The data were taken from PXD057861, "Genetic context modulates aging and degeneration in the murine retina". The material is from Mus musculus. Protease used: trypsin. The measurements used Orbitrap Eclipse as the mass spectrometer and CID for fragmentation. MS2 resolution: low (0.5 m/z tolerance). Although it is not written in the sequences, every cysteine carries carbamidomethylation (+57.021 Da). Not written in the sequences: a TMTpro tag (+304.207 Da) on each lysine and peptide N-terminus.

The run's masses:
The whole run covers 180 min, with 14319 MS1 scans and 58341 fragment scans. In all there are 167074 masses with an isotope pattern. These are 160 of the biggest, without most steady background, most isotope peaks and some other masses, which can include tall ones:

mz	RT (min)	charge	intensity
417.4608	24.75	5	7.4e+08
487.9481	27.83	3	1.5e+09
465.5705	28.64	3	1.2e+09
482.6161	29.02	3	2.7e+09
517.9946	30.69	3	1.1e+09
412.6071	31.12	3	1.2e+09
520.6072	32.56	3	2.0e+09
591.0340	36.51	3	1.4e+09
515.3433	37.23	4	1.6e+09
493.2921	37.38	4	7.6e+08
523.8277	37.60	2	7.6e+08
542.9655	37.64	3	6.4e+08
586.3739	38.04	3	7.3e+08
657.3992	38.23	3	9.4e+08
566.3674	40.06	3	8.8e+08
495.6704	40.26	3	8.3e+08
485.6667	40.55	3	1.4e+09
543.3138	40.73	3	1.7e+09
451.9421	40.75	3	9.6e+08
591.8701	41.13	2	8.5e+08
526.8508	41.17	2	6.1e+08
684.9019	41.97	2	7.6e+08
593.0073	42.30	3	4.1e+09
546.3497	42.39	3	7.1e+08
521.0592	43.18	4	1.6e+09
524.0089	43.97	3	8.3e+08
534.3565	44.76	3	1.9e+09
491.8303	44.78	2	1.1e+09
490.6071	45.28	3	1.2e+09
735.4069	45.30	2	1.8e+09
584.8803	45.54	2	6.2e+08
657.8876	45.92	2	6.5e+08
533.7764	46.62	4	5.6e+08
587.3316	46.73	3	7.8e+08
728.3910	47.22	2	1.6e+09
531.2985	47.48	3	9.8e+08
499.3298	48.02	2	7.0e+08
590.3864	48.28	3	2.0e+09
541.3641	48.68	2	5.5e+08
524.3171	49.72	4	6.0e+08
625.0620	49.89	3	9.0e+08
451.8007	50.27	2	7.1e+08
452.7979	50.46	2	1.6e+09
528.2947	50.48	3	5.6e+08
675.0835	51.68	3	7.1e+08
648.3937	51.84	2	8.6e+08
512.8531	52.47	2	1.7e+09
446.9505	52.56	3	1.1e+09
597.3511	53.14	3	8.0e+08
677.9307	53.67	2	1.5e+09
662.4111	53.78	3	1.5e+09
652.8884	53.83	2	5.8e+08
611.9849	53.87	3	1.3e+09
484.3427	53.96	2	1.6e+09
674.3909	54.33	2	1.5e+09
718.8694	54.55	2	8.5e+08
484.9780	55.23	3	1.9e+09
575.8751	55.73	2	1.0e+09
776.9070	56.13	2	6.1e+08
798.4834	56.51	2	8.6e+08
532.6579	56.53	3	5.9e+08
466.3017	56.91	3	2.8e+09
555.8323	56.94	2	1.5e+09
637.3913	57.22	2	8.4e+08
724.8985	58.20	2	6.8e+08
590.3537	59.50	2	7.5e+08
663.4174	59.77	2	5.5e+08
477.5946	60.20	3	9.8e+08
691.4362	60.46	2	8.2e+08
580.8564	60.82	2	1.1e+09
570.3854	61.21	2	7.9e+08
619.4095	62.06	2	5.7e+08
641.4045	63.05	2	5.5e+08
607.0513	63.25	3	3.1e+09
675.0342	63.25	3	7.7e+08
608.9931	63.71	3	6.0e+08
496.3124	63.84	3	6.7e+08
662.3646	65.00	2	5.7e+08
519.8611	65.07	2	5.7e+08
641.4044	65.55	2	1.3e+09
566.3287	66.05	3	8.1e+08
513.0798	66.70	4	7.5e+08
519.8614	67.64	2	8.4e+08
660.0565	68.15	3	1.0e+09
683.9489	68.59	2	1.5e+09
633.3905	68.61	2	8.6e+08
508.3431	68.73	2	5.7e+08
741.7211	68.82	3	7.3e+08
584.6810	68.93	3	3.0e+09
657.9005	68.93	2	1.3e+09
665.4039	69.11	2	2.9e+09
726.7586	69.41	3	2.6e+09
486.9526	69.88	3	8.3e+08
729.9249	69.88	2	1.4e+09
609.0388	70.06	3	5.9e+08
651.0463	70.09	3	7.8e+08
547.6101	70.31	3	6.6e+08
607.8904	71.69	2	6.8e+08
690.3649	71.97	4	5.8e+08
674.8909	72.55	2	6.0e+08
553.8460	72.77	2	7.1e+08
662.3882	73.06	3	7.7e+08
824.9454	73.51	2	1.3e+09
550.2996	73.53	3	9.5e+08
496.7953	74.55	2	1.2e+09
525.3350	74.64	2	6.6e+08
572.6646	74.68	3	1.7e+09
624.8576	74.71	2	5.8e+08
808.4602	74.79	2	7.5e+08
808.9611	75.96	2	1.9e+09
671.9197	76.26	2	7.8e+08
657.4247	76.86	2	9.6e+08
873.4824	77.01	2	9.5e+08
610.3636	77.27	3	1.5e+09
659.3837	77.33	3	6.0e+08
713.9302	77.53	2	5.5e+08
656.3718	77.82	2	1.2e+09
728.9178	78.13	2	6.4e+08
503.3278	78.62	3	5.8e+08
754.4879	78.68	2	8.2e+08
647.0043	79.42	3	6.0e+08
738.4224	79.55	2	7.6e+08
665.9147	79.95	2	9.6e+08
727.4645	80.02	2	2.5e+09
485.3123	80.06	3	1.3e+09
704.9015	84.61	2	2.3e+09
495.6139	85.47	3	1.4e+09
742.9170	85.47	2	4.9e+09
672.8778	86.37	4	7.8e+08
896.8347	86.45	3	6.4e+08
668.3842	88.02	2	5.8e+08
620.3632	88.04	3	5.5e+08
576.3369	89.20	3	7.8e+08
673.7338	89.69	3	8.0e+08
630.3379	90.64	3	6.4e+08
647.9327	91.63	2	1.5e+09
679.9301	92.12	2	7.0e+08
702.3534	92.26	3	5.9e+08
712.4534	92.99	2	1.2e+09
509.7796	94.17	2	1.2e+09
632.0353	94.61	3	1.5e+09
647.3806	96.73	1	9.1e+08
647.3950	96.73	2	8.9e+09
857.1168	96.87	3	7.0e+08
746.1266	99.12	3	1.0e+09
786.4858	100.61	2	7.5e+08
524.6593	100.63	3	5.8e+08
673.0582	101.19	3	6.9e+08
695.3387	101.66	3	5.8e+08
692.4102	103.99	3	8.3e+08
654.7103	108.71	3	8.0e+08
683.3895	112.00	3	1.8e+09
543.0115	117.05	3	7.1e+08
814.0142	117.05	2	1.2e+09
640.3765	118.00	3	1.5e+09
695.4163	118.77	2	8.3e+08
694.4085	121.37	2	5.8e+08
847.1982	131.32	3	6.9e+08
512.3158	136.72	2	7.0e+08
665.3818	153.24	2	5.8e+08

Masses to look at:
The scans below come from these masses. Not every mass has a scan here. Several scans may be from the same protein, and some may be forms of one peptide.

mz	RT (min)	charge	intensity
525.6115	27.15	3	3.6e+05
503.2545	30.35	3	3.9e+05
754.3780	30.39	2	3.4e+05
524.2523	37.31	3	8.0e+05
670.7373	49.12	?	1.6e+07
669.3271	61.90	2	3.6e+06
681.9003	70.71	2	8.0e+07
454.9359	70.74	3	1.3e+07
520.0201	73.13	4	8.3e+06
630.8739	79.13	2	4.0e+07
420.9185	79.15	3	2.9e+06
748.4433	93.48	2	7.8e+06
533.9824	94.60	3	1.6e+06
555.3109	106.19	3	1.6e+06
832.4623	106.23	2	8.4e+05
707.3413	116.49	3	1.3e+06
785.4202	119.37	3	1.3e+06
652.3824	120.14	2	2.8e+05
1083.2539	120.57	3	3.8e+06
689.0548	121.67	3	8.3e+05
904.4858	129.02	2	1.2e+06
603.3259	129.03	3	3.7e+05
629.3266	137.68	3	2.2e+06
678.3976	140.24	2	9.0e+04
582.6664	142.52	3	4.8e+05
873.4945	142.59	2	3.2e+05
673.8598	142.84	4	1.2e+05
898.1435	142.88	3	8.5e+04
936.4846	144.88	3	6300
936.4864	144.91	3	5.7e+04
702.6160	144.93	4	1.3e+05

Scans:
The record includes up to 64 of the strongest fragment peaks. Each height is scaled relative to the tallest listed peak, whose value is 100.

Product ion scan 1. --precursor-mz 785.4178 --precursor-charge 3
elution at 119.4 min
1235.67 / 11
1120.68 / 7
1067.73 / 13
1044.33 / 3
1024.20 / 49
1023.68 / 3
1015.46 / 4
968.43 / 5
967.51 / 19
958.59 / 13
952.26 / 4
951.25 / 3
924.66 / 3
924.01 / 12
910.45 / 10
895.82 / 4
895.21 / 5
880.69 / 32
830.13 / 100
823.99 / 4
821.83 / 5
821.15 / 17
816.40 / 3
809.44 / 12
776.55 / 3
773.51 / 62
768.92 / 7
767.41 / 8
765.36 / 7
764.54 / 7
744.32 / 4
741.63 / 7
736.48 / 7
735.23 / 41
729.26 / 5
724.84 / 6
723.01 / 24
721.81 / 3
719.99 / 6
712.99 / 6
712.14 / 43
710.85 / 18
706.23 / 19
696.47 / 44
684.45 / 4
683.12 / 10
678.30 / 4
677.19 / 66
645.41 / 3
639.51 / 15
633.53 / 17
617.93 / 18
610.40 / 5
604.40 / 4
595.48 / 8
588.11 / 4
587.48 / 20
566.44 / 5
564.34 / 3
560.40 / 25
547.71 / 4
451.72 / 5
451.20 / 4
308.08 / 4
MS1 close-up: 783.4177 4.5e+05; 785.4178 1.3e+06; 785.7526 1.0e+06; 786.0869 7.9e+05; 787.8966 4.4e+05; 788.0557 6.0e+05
Ranked matches:
1. YRIPADVDPLTITSSLSSD (99%)
Source protein: Alpha-crystallin B chain (Cryab, P23927)
Identified fragments: 830.13 = b(12)^2, 773.51 = b(11)^2, 1024.20 = b(16)^2, 696.47 = y(7), 880.69 = b(13)^2, 560.40 = b(7)^2, 723.01 = b(10)^2, 967.51 = b(15)^2, 617.93 = b(8)^2, 821.15 = b(12)-H2O^2, 958.59 = b(15)-H2O^2, 1067.73 = b(17)^2, 809.44 = y(8), 924.01 = b(14)^2, 1235.67 = y(12), 910.45 = y(9), 595.48 = y(6), 1120.68 = y(11), 308.08 = y(3), 1023.68 = y(10)

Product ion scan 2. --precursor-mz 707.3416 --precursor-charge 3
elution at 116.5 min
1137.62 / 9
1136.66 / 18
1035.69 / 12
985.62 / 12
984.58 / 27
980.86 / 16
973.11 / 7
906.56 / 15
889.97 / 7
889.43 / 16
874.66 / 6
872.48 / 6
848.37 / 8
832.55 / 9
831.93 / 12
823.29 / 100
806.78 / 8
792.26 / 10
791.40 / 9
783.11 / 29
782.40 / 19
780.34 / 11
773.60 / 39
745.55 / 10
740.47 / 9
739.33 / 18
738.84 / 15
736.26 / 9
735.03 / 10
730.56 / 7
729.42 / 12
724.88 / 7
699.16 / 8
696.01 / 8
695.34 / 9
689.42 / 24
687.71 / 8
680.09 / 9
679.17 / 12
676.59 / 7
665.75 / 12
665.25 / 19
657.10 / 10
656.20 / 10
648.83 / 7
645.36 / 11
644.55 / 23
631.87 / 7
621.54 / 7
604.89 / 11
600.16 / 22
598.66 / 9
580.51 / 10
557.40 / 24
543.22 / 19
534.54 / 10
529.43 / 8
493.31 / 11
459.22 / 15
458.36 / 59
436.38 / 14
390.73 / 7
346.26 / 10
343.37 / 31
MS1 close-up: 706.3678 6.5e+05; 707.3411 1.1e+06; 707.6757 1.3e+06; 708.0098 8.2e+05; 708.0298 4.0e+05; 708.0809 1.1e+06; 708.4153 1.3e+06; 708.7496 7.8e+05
Ranked matches:
1. MFQCITEDFSVDPAR (99%)
Source protein: Chronophin (Pdxp, P60487)
Identified fragments: 823.29 = b(11)-H2O^2, 458.36 = y(4), 773.60 = b(10)-H2O^2, 343.37 = y(3), 984.58 = b(5), 557.40 = y(5), 644.55 = y(6), 782.40 = b(10)^2, 1136.66 = y(10), 889.43 = b(12)^2 or y(8)-NH3, 459.22 = y(4) 13C, 906.56 = y(8), 436.38 = b(1), 665.75 = b(8)^2, 985.62 = b(5) 13C, 1035.69 = y(9), 831.93 = b(11)^2, 645.36 = y(6) 13C, 1137.62 = y(10) 13C

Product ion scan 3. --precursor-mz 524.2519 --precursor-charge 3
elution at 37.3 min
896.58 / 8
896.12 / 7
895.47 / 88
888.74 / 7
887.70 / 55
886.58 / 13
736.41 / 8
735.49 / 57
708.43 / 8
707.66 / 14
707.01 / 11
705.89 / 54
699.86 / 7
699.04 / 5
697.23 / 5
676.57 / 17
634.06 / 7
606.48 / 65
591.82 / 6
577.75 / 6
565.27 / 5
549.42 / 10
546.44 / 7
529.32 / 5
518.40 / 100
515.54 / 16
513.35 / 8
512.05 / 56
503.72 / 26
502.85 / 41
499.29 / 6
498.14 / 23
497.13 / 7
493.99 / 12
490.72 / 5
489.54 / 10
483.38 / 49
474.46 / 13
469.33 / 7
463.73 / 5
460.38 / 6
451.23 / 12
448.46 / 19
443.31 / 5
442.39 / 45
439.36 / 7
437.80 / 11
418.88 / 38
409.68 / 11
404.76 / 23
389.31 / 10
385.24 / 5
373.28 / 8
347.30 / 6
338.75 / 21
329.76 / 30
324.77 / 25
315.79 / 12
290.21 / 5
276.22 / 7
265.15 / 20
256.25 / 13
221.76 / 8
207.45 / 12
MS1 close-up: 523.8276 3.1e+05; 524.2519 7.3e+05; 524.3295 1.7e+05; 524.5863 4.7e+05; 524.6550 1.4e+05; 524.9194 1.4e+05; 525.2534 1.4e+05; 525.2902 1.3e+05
Ranked matches:
1. HSFCEGCITR (99%)
Source protein: Probable E3 ubiquitin-protein ligase DTX3 (Dtx3, Q80V91)
Identified fragments: 518.40 = p-H2O^3, 895.47 = y(7), 606.48 = y(5), 735.49 = y(6), 512.05 = b(6)^2, 483.38 = b(5)^2, 442.39 = b(1), 502.85 = b(6)-H2O^2, 418.88 = b(4)^2, 338.75 = b(3)^2, 448.46 = y(7)^2, 676.57 = b(3), 474.46 = b(5)-H2O^2, 549.42 = y(4), 389.31 = y(3), 736.41 = y(6) 13C, 221.76 = b(1)^2, 276.22 = y(2), 591.82 = b(7)^2, 699.04 = b(9)^2, 443.31 = b(1) 13C, 529.32 = b(2), 565.27 = y(9)^2

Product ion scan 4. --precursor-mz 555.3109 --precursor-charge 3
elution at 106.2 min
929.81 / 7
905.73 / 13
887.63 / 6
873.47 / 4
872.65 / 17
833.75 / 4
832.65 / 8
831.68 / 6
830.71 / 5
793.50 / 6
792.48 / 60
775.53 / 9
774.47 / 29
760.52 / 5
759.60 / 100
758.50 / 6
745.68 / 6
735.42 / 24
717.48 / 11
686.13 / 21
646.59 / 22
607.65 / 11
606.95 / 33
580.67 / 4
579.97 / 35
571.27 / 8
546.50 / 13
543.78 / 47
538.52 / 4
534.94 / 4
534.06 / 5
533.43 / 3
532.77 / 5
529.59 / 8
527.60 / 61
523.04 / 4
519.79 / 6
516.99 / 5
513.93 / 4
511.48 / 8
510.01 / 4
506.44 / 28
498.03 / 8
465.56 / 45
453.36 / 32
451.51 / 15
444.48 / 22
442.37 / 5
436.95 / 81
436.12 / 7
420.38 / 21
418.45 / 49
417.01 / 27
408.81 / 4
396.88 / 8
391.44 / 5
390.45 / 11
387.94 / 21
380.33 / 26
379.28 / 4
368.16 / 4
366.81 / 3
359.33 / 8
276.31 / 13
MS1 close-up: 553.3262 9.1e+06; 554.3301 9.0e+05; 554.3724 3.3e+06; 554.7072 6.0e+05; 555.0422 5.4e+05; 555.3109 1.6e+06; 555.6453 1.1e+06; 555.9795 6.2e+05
Ranked matches:
1. IDLLLGQTDDTR (99%)
Source protein: U5 small nuclear ribonucleoprotein 200 kDa helicase (Snrnp200, Q6P4T2)
Identified fragments: 759.60 = b(4), 436.95 = b(5)^2, 792.48 = y(7), 418.45 = b(1), 465.56 = b(6)^2, 579.97 = b(8)^2, 453.36 = y(8)^2, 774.47 = y(7)-H2O, 506.44 = y(4), 735.42 = y(6), 646.59 = b(3), 444.48 = y(8)-H2O^2, 387.94 = y(7)-H2O^2, 686.13 = b(10)-H2O^2, 872.65 = b(5), 276.31 = y(2), 717.48 = y(6)-H2O, 390.45 = a(1), 775.53 = y(7)-H2O 13C, 529.59 = b(7)^2, 359.33 = y(6)-H2O^2, 396.88 = y(7)^2, 929.81 = b(6), 745.68 = b(11)^2, 793.50 = y(7) 13C, 760.52 = b(4) 13C, 873.47 = b(5) 13C, 510.01 = y(9)^2, 533.43 = b(2)

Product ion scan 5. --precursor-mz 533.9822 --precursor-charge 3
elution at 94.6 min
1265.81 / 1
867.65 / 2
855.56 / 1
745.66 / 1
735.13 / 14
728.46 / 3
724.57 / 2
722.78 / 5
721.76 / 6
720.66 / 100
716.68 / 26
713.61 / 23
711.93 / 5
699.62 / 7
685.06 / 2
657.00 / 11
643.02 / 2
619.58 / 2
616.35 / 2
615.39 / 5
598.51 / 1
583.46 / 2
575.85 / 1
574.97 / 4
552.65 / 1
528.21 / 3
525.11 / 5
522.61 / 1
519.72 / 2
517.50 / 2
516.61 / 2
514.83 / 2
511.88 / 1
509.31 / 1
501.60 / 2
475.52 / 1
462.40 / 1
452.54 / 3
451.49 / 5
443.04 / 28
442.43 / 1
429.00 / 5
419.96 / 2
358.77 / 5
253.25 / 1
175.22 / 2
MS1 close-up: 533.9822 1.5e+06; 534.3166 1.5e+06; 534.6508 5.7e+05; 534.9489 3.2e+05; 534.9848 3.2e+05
Ranked matches:
1. FYLRPPSFLR (99%)
Source protein: Alpha-crystallin B chain (Cryab, P23927)
Identified fragments: 443.04 = b(4)^2, 716.68 = y(6), 713.61 = b(9)^2, 657.00 = b(8)^2, 615.39 = b(2), 358.77 = y(6)^2, 528.21 = p-H2O^3, 728.46 = b(3), 619.58 = y(5), 175.22 = y(1), 867.65 = b(4)-NH3, 583.46 = b(7)^2, 616.35 = b(2) 13C

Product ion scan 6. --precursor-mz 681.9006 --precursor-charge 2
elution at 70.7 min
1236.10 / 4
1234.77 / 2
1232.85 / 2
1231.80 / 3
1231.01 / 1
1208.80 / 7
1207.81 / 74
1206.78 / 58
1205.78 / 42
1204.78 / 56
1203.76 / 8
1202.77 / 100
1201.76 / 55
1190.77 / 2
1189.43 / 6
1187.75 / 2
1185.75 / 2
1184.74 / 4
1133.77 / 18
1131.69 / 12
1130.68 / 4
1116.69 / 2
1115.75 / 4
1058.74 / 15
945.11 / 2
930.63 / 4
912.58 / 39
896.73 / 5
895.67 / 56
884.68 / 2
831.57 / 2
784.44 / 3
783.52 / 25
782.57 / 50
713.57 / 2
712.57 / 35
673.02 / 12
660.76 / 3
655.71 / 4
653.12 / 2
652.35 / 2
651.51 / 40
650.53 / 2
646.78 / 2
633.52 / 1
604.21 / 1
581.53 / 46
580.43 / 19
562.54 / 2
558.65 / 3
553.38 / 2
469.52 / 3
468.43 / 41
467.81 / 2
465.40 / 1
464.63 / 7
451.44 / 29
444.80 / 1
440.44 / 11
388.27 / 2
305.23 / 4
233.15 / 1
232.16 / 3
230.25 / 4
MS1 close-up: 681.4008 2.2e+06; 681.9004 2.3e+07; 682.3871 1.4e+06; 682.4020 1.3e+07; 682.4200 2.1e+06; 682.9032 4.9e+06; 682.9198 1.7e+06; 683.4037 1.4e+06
Ranked matches:
1. YLAPVGPAGTL (90%)
Source protein: Fascin-2 (Fscn2, Q32M02)
Identified fragments: 895.67 = y(10), 782.57 = y(9), 581.53 = b(2), 468.43 = b(1), 783.52 = y(9) 13C, 673.02 = p-H2O^2, 440.44 = a(1), 896.73 = y(10) 13C, 1130.68 = b(9), 1231.80 = b(10), 469.52 = b(1) 13C, 553.38 = a(2), 1232.85 = b(10) 13C

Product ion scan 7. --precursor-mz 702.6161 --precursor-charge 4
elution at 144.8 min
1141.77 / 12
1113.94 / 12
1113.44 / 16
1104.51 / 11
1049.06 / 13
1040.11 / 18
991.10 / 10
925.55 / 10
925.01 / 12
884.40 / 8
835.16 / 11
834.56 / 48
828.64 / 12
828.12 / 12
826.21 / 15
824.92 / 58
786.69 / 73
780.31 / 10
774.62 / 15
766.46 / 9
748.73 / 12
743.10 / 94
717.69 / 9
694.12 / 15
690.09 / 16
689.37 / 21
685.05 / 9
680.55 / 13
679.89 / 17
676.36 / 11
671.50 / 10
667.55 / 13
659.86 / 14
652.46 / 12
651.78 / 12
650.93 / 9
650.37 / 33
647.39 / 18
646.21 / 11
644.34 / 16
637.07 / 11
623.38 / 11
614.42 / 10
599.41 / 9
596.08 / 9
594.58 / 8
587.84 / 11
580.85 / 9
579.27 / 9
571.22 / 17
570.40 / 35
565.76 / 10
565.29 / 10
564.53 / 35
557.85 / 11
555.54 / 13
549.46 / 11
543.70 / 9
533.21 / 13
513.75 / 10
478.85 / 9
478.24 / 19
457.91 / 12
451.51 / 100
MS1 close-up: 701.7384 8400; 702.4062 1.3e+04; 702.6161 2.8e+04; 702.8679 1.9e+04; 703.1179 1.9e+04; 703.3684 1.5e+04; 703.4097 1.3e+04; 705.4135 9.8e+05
Ranked matches:
1. DLYQMSDSQLYEAFTFLK (90%)
Source protein: Dihydropyrimidinase-related protein 1 (Crmp1, P97427)
Identified fragments: 451.51 = y(1), 824.92 = b(11)^2, 564.53 = y(2), 826.21 = y(11)^2, 1049.06 = b(15)^2, 1141.77 = y(7)-H2O, 925.01 = b(13)^2

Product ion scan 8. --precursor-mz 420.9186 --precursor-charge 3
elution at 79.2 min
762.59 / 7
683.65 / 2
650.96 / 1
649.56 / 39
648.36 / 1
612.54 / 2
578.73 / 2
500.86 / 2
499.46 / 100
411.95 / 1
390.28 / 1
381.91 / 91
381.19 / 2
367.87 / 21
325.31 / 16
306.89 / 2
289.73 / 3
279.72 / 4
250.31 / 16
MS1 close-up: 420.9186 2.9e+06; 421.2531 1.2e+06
Ranked matches:
1. LCAIPNLR (90%)
Source protein: Albumin (Alb, P07724)
Identified fragments: 499.46 = y(4), 381.91 = b(4)^2, 649.56 = b(3), 250.31 = y(4)^2, 325.31 = b(3)^2, 762.59 = b(4), 306.89 = y(5)^2, 683.65 = y(6), 612.54 = y(5)

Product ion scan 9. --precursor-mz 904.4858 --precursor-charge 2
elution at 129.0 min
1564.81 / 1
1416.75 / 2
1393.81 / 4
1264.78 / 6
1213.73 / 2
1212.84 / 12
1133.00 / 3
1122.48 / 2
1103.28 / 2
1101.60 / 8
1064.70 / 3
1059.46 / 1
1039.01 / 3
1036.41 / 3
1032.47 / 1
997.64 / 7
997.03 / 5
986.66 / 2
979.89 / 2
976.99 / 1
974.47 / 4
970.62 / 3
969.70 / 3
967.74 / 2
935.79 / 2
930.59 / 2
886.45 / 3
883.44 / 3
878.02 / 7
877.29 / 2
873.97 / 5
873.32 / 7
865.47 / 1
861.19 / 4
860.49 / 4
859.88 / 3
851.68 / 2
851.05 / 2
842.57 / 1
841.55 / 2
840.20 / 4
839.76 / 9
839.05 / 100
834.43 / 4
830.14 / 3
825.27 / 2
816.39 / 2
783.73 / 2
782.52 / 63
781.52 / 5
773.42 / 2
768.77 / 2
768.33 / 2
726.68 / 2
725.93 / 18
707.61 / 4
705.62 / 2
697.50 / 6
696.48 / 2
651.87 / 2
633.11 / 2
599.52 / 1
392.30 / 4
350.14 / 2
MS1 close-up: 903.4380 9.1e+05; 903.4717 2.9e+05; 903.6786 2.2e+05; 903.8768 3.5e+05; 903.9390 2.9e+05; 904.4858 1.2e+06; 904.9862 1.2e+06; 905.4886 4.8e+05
Ranked matches:
1. SPESEGPIYEGLIL (90%)
Source protein: Vacuolar protein sorting-associated protein 35 (Vps35, Q9EQH3)
Identified fragments: 1101.60 = b(8), 873.32 = b(6)-H2O, 1264.78 = b(9), 834.43 = b(5), 392.30 = b(1), 974.47 = y(9), 1393.81 = b(10), 707.61 = y(6)

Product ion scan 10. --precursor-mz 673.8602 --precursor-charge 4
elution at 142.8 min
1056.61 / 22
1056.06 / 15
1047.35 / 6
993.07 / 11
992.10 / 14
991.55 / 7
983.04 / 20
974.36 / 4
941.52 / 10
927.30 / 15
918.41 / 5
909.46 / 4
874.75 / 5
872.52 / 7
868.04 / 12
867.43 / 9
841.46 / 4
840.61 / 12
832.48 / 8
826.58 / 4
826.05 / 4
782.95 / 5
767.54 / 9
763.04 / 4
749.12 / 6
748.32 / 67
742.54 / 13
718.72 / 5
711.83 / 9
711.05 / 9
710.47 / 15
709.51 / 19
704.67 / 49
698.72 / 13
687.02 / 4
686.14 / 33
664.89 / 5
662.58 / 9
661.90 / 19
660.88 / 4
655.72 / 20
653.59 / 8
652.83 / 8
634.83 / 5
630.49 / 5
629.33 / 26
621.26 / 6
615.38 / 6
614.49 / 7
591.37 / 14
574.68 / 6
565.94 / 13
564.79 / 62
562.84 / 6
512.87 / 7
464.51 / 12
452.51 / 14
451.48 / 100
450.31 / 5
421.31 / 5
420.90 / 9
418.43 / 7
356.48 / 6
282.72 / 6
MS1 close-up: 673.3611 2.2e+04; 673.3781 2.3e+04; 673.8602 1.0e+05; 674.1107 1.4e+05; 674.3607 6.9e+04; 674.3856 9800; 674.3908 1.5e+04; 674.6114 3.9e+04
Against scan 7, the neutral mass is about 115.02 Da lighter. Shared peaks include that scan's y(1) and y(11)^2. Moved by the same mass, divided by the ion's charge: scan 7's b(11)^2 to 767.54 (b(10)^2 here), b(13)^2 to 867.43 (b(12)^2 here).
Ranked matches:
1. LYQMSDSQLYEAFTFLK (99%)
Source protein: Dihydropyrimidinase-related protein 1 (Crmp1, P97427)
Identified fragments: 451.48 = y(1), 686.14 = b(9)^2, 629.33 = b(8)^2, 709.51 = b(3), 661.90 = y(8)^2, 927.30 = y(13)^2, 452.51 = y(1) 13C, 464.51 = b(5)^2, 840.61 = b(4), 867.43 = b(12)^2, 767.54 = b(10)^2, 420.90 = b(4)^2, 418.43 = b(1), 356.48 = y(3)^2, 718.72 = y(9)^2, 841.46 = b(4) 13C, 826.05 = y(11)^2

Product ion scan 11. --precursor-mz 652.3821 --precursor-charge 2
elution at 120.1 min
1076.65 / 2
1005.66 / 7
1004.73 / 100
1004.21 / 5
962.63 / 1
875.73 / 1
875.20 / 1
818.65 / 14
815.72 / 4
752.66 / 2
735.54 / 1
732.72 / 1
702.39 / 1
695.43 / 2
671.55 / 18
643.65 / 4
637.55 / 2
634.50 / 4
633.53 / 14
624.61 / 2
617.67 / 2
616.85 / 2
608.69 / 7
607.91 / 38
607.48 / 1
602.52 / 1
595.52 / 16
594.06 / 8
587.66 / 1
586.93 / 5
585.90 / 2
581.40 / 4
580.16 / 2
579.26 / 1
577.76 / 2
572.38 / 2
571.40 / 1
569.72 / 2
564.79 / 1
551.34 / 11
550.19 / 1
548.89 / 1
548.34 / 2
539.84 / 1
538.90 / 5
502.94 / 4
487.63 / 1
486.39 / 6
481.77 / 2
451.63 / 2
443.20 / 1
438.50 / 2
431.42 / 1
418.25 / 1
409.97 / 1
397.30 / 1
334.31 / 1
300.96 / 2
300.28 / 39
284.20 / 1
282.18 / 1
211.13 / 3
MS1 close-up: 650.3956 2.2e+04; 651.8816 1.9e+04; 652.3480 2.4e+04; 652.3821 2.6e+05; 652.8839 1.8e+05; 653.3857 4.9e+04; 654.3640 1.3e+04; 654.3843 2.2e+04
Ranked matches:
1. GPLVFGEPIA (99%)
Source protein: Dihydropyrimidinase-related protein 1 (Crmp1, P97427)
Identified fragments: 1004.73 = b(7), 300.28 = y(3), 671.55 = b(4), 818.65 = b(5), 633.53 = y(6), 1005.66 = b(7) 13C, 486.39 = y(5), 634.50 = y(6) 13C, 572.38 = b(3)

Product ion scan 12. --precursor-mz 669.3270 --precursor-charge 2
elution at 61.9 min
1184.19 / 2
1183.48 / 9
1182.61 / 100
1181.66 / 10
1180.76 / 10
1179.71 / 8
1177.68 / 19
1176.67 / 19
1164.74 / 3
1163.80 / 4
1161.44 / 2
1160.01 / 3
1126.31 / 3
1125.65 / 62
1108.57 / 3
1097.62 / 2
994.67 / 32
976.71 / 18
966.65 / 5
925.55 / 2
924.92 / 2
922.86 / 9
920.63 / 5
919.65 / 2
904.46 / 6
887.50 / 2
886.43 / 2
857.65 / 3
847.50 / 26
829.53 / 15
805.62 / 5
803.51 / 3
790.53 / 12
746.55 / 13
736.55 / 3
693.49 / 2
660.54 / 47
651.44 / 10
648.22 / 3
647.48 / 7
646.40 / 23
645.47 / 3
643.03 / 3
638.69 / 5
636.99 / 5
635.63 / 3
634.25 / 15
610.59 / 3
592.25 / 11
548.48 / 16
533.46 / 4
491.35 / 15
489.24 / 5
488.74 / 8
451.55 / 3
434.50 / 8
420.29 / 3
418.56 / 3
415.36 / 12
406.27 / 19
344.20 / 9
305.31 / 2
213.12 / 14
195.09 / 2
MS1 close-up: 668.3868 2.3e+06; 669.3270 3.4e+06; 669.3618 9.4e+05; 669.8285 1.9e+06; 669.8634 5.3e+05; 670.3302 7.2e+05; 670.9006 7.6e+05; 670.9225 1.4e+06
Ranked matches:
1. ENPTTFMGH (99%)
Source protein: Albumin (Alb, P07724)
Identified fragments: 1182.61 = b(8), 1125.65 = b(7), 660.54 = p-H2O^2, 994.67 = b(6), 847.50 = b(5), 406.27 = a(1), 976.71 = b(6)-H2O, 548.48 = b(2), 829.53 = b(5)-H2O, 491.35 = y(4), 213.12 = y(2), 746.55 = b(4), 790.53 = y(7), 592.25 = y(5), 344.20 = y(3), 1183.48 = b(8) 13C, 434.50 = b(1), 904.46 = y(8), 966.65 = a(6), 1108.57 = b(7)-NH3, 645.47 = b(3), 195.09 = y(2)-H2O, 886.43 = y(8)-H2O, 1097.62 = a(7), 693.49 = y(6)

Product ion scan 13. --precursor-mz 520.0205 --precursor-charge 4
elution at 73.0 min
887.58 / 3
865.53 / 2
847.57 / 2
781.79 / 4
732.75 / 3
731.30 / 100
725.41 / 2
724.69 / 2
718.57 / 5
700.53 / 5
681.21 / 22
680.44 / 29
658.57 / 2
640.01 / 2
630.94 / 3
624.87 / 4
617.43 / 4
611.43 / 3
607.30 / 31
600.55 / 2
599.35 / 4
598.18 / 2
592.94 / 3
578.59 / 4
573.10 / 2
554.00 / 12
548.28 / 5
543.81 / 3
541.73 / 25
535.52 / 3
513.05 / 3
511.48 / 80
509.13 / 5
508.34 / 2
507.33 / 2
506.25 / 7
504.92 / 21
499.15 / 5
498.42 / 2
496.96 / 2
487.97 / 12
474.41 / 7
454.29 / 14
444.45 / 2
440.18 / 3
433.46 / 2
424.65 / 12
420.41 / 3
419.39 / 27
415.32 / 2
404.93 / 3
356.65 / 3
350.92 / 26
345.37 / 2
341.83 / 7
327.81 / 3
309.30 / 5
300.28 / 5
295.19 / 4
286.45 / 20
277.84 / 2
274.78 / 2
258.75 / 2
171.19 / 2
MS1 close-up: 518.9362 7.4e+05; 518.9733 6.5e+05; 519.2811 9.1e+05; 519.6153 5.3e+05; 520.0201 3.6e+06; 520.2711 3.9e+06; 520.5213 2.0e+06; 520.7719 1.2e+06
Ranked matches:
1. NPTTFMGHYLHEVAR (99%)
Source protein: Albumin (Alb, P07724)
Identified fragments: 731.30 = y(12)^2, 607.30 = y(10)^2, 680.44 = y(11)^2, 419.39 = b(1), 541.73 = y(9)^2, 454.29 = y(11)^3, 487.97 = y(12)^3, 554.00 = y(14)^3, 474.41 = y(4), 718.57 = b(4), 700.53 = b(4)-H2O, 617.43 = b(3), 420.41 = b(1) 13C, 513.05 = y(8)^2, 611.43 = y(5), 887.58 = y(7), 345.37 = y(3), 444.45 = y(7)^2

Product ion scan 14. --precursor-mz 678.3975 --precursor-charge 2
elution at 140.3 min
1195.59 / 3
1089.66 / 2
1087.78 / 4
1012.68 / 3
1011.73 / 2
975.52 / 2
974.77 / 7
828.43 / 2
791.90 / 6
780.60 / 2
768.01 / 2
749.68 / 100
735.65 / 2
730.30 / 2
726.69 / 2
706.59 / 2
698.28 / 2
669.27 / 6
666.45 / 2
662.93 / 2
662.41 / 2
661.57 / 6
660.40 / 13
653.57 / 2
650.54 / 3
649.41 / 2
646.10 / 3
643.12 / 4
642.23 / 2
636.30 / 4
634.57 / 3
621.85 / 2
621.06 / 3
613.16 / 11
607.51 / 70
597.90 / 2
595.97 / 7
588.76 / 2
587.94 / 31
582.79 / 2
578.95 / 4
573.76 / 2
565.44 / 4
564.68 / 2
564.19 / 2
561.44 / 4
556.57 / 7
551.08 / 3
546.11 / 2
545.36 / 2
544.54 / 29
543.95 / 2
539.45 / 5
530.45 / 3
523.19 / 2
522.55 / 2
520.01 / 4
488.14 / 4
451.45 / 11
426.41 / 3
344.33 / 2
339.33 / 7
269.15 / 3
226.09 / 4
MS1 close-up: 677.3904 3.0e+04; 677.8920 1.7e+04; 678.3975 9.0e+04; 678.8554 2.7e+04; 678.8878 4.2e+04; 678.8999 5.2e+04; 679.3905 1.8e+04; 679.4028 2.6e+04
Ranked matches:
1. LFAIPQISY (95%)
Source protein: Metabotropic glutamate receptor 6 (Grm6, Q5NCH9)
Identified fragments: 749.68 = b(4), 607.51 = y(5), 974.77 = b(6), 565.44 = b(2), 1087.78 = b(7), 269.15 = y(2)

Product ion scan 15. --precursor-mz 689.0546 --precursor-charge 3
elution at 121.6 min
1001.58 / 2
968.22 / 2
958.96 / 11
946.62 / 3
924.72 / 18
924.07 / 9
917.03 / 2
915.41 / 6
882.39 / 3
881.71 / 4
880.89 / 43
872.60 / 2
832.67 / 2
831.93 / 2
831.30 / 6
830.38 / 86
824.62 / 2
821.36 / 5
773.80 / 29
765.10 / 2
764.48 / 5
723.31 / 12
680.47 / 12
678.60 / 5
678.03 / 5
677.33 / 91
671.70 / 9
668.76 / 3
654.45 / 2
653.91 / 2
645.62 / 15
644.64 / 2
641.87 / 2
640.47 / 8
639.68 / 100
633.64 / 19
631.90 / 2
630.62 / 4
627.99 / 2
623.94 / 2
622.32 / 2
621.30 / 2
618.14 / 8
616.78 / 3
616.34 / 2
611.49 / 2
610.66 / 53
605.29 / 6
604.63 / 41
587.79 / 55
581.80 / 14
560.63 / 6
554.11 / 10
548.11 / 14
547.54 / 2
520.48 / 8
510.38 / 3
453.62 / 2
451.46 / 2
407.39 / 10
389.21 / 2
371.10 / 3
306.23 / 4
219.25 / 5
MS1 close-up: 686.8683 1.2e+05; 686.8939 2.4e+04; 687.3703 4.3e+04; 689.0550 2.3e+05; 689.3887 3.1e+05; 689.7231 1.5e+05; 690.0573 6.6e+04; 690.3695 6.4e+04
Compared with scan 1, the neutral mass is about 289.09 Da lighter. Recurring here: that scan's b(8)^2, b(10)^2, b(11)^2, b(12)^2, b(13)^2 and b(14)^2. Moved by the same mass: scan 1's y(6) to 306.23 (y(3) here), y(7) to 407.39 (y(4) here), y(8) to 520.48 (y(5) here), y(9) to 621.30 (y(6) here), y(12) to 946.62 (y(9) here).
Ranked matches:
1. YRIPADVDPLTITSSL (99%)
Source protein: Alpha-crystallin B chain (Cryab, P23927)
Identified fragments: 830.38 = b(12)^2, 880.89 = b(13)^2, 773.80 = b(11)^2, 723.31 = b(10)^2, 958.96 = b(15)-H2O^2 or b(15)-NH3^2, 407.39 = y(4), 924.07 = b(14)^2, 618.14 = b(8)^2, 520.48 = y(5), 219.25 = y(2), 306.23 = y(3), 946.62 = y(9), 621.30 = y(6)

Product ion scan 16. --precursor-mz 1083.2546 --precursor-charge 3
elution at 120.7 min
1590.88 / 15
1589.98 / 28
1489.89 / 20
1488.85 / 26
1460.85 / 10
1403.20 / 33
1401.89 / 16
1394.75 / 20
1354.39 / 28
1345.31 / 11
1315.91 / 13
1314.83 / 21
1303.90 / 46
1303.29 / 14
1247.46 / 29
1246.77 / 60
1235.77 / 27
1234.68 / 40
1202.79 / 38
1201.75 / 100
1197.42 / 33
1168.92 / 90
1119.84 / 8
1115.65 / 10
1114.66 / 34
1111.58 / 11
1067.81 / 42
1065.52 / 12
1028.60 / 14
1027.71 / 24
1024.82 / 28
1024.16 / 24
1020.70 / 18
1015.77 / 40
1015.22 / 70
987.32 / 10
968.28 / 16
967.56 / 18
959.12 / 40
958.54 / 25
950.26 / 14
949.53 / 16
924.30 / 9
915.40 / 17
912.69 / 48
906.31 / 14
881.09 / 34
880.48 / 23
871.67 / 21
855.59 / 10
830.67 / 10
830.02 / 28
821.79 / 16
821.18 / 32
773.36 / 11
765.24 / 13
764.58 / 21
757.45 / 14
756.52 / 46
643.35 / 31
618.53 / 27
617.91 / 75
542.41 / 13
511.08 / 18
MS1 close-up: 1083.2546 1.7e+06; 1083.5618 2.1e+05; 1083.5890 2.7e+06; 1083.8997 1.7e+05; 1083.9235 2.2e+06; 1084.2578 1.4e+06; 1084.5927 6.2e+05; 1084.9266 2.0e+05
Against scan 1, the neutral mass is about 893.51 Da heavier. The peaks in common include that scan's b(8)^2, b(12)^2, b(13)^2, b(14)^2, b(15)^2, b(16)^2 and b(17)^2. Moved by the same mass: scan 1's y(3) to 1201.75 (y(12) here), y(7) to 1589.98 (y(16) here).
Ranked matches:
1. YRIPADVDPLTITSSLSSDGVLTVNGPR (99%)
Source protein: Alpha-crystallin B chain (Cryab, P23927)
Identified fragments: 1201.75 = y(12), 1168.92 = b(19)^2, 617.91 = b(8)^2, 1015.22 = b(16)-H2O^2, 1246.77 = b(21)^2, 912.69 = y(9), 756.52 = y(7), 1067.81 = b(17)^2, 1234.68 = b(8), 959.12 = y(19)^2, 1202.79 = y(12) 13C, 1114.66 = y(11), 1197.42 = b(20)^2, 1403.20 = b(24)^2, 643.35 = y(6), 1589.98 = y(16), 830.02 = b(12)^2, 1235.77 = b(8) 13C, 1488.85 = y(15) or b(26)^2, 1027.71 = y(10), 1024.16 = b(16)^2, 880.48 = b(13)^2, 1314.83 = y(13), 967.56 = b(15)^2, 511.08 = b(6)^2, 1020.70 = b(6), 1401.89 = y(14), 1590.88 = y(16) 13C, 950.26 = y(19)-H2O^2, 1028.60 = y(10) 13C, 757.45 = y(7) 13C, 1303.29 = b(22)^2, 542.41 = y(5), 1315.91 = y(13) 13C, 1065.52 = y(21)^2, 1111.58 = b(18)^2, 855.59 = y(8), 1115.65 = y(11) 13C, 924.30 = b(14)^2, 1119.84 = b(7)

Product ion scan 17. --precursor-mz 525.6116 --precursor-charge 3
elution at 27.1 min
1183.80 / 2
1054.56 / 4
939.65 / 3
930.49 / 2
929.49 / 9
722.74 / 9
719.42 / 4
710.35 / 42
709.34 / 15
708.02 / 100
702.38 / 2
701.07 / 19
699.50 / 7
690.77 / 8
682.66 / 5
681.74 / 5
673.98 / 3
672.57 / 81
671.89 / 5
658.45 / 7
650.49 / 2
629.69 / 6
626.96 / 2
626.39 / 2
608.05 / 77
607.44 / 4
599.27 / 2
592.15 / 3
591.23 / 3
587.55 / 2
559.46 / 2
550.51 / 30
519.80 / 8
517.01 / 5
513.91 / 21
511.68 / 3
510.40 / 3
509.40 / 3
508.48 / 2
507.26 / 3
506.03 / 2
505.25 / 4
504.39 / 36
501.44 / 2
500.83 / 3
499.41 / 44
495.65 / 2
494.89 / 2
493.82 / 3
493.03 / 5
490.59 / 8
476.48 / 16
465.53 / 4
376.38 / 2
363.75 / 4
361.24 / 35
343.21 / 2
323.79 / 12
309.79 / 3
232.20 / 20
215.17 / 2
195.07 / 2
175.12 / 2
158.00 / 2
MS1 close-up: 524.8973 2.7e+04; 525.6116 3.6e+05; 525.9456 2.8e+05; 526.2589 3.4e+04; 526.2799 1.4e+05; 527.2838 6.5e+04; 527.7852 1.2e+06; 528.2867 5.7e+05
Ranked matches:
1. ANRPLQDDEGR (99%)
Source protein: U5 small nuclear ribonucleoprotein 200 kDa helicase (Snrnp200, Q6P4T2)
Identified fragments: 672.57 = b(9)^2, 608.05 = b(8)^2, 361.24 = y(3), 550.51 = b(7)^2, 232.20 = y(2), 701.07 = b(10)^2, 323.79 = b(3)^2, 929.49 = y(8), 493.03 = b(6)^2, 719.42 = y(6), 591.23 = y(5), 175.12 = y(1), 376.38 = b(1), 343.21 = y(3)-H2O, 930.49 = y(8) 13C

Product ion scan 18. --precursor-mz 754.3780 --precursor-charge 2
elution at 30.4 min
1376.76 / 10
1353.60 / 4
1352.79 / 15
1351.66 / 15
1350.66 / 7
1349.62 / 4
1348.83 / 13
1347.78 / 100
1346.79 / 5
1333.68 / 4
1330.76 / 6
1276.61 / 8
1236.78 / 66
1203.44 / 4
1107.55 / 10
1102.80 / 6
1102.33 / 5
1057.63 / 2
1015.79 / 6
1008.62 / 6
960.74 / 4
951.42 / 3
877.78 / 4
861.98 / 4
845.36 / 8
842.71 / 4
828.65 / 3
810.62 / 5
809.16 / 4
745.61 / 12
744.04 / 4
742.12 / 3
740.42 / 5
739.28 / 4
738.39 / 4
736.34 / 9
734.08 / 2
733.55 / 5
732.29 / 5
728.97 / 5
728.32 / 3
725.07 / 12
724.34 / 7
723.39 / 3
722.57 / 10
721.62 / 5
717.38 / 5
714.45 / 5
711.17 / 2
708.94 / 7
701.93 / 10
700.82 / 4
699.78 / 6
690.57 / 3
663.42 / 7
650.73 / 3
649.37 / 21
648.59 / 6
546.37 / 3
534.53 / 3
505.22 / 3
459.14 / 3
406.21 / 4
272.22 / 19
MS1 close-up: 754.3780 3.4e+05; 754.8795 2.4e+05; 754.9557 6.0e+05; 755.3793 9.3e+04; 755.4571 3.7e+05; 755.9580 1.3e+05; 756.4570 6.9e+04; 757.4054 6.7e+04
Ranked matches:
1. TQEQCGVEPR (99%)
Source protein: Protein phosphatase 1 regulatory subunit 1A (Ppp1r1a, Q9ERT9)
Identified fragments: 1236.78 = b(8), 272.22 = y(2), 745.61 = p-H2O^2, 1107.55 = b(7), 845.36 = y(7), 663.42 = b(3), 1008.62 = b(6), 717.38 = y(6), 406.21 = b(1), 1333.68 = b(9), 951.42 = b(5), 534.53 = b(2)

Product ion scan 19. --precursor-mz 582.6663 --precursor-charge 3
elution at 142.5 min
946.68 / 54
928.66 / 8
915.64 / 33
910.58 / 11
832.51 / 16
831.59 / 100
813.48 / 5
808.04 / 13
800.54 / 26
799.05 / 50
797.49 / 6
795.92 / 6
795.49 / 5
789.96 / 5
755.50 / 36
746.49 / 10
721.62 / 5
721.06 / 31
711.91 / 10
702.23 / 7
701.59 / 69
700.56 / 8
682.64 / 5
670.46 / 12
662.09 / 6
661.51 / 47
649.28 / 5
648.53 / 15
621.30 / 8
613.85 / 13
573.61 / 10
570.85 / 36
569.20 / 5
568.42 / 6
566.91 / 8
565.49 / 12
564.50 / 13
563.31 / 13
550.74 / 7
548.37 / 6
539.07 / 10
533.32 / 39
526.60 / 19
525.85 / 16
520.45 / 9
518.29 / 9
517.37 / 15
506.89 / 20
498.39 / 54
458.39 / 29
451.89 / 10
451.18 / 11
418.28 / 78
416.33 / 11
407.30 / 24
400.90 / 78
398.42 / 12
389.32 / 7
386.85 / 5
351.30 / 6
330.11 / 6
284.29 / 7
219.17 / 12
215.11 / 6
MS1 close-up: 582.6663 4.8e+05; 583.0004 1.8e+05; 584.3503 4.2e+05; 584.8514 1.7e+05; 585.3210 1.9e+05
Against scan 15, the neutral mass is about 319.16 Da lighter. Shared peaks include scan 15's y(2), y(4), y(5), y(6) and y(9). Moved by the same mass, divided by the ion's charge: that scan's b(8)^2 to 458.39 (b(6)^2 here), b(10)^2 to 563.31 (b(8)^2 here), b(11)^2 to 613.85 (b(9)^2 here), b(12)^2 to 670.46 (b(10)^2 here), b(13)^2 to 721.06 (b(11)^2 here).
Ranked matches:
1. IPADVDPLTITSSL (99%)
Source protein: Alpha-crystallin B chain (Cryab, P23927)
Identified fragments: 831.59 = y(8), 418.28 = b(1), 701.59 = b(4), 946.68 = y(9), 799.05 = b(13)-H2O^2, 661.51 = b(10)-H2O^2, 755.50 = b(12)-H2O^2, 915.64 = b(6), 721.06 = b(11)^2, 458.39 = b(6)^2, 800.54 = b(5), 407.30 = y(4), 506.89 = b(7)^2, 832.51 = y(8) 13C, 613.85 = b(9)^2, 563.31 = b(8)^2, 808.04 = b(13)^2, 670.46 = b(10)^2, 219.17 = y(2), 520.45 = y(5), 621.30 = y(6), 928.66 = y(9)-H2O, 389.32 = y(4)-H2O, 568.42 = b(3)-H2O

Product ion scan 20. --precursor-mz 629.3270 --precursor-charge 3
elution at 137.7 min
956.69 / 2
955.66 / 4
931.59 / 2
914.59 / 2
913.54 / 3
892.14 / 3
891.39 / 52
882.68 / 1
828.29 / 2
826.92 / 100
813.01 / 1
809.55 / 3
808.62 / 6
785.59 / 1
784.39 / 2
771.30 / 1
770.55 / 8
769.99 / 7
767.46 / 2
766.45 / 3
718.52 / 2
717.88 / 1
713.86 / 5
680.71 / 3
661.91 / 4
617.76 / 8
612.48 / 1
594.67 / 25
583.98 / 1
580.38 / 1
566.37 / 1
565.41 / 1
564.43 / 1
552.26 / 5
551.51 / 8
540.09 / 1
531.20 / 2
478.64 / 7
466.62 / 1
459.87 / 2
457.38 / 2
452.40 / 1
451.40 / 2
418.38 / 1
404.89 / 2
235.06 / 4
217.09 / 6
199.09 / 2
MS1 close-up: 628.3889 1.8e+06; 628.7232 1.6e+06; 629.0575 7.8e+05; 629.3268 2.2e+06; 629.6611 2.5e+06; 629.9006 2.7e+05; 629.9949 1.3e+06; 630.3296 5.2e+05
Ranked matches:
1. LFDQFFGEHLLES (99%)
Source protein: Alpha-crystallin B chain (Cryab, P23927)
Identified fragments: 826.92 = b(11)^2, 891.39 = b(12)^2, 594.67 = y(10)-H2O^2 or b(12)^3, 769.99 = b(10)^2, 808.62 = b(4), 235.06 = y(2), 955.66 = b(5), 766.45 = y(7)-H2O, 913.54 = y(8)-H2O, 680.71 = b(3), 809.55 = b(4) 13C, 457.38 = y(8)-H2O^2, 956.69 = b(5) 13C, 784.39 = y(7), 931.59 = y(8), 914.59 = y(8)-H2O 13C, 767.46 = y(7)-H2O 13C, 785.59 = y(7) 13C

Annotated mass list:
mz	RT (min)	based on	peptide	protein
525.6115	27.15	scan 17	ANRPLQDDEGR	Snrnp200
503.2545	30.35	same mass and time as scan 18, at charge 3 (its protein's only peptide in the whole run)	TQEQCGVEPR	Ppp1r1a (rests on one peptide)
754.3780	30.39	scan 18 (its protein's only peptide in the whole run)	TQEQCGVEPR	Ppp1r1a (rests on one peptide)
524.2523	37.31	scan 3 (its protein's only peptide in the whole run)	HSFCEGCITR	Dtx3 (rests on one peptide)
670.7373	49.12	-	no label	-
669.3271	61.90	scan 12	ENPTTFMGH	Alb
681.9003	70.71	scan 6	YLAPVGPAGTL	Fscn2
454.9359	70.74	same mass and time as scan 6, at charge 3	YLAPVGPAGTL	Fscn2
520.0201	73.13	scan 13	NPTTFMGHYLHEVAR	Alb
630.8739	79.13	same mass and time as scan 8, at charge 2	LCAIPNLR	Alb
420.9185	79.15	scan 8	LCAIPNLR	Alb
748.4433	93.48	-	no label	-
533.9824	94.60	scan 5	FYLRPPSFLR	Cryab
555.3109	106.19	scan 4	IDLLLGQTDDTR	Snrnp200
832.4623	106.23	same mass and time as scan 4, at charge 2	IDLLLGQTDDTR	Snrnp200
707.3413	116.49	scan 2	MFQCITEDFSVDPAR	Pdxp
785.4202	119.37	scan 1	YRIPADVDPLTITSSLSSD	Cryab
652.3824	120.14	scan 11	GPLVFGEPIA	Crmp1
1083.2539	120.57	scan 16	YRIPADVDPLTITSSLSSDGVLTVNGPR	Cryab
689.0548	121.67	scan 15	YRIPADVDPLTITSSL	Cryab
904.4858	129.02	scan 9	SPESEGPIYEGLIL	Vps35
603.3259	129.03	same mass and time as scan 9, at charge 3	SPESEGPIYEGLIL	Vps35
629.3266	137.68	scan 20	LFDQFFGEHLLES	Cryab
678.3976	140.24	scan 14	LFAIPQISY	Grm6
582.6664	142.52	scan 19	IPADVDPLTITSSL	Cryab
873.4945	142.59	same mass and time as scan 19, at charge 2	IPADVDPLTITSSL	Cryab
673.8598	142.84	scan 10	LYQMSDSQLYEAFTFLK	Crmp1
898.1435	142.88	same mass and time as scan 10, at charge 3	LYQMSDSQLYEAFTFLK	Crmp1
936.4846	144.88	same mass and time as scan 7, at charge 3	DLYQMSDSQLYEAFTFLK	Crmp1
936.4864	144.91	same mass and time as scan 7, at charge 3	DLYQMSDSQLYEAFTFLK	Crmp1
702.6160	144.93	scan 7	DLYQMSDSQLYEAFTFLK	Crmp1

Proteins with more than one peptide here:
- Scans 1, 5, 15, 16, 19 and 20: 6 peptides of Alpha-crystallin B chain (Cryab, P23927). These scans cover residues 23-35, 47-56 and 122-149 of its 175 residues.
- Scans 4 and 17: 2 peptides of U5 small nuclear ribonucleoprotein 200 kDa helicase (Snrnp200, Q6P4T2). These scans cover residues 157-168 and 1691-1701 of its 2136 residues.
- Scans 7, 10 and 11: 3 peptides of Dihydropyrimidinase-related protein 1 (Crmp1, P97427). These scans cover residues 172-189 and 271-280 of its 572 residues.
- Scans 8, 12 and 13: 3 peptides of Albumin (Alb, P07724). These scans cover residues 98-105 and 153-168 of its 608 residues.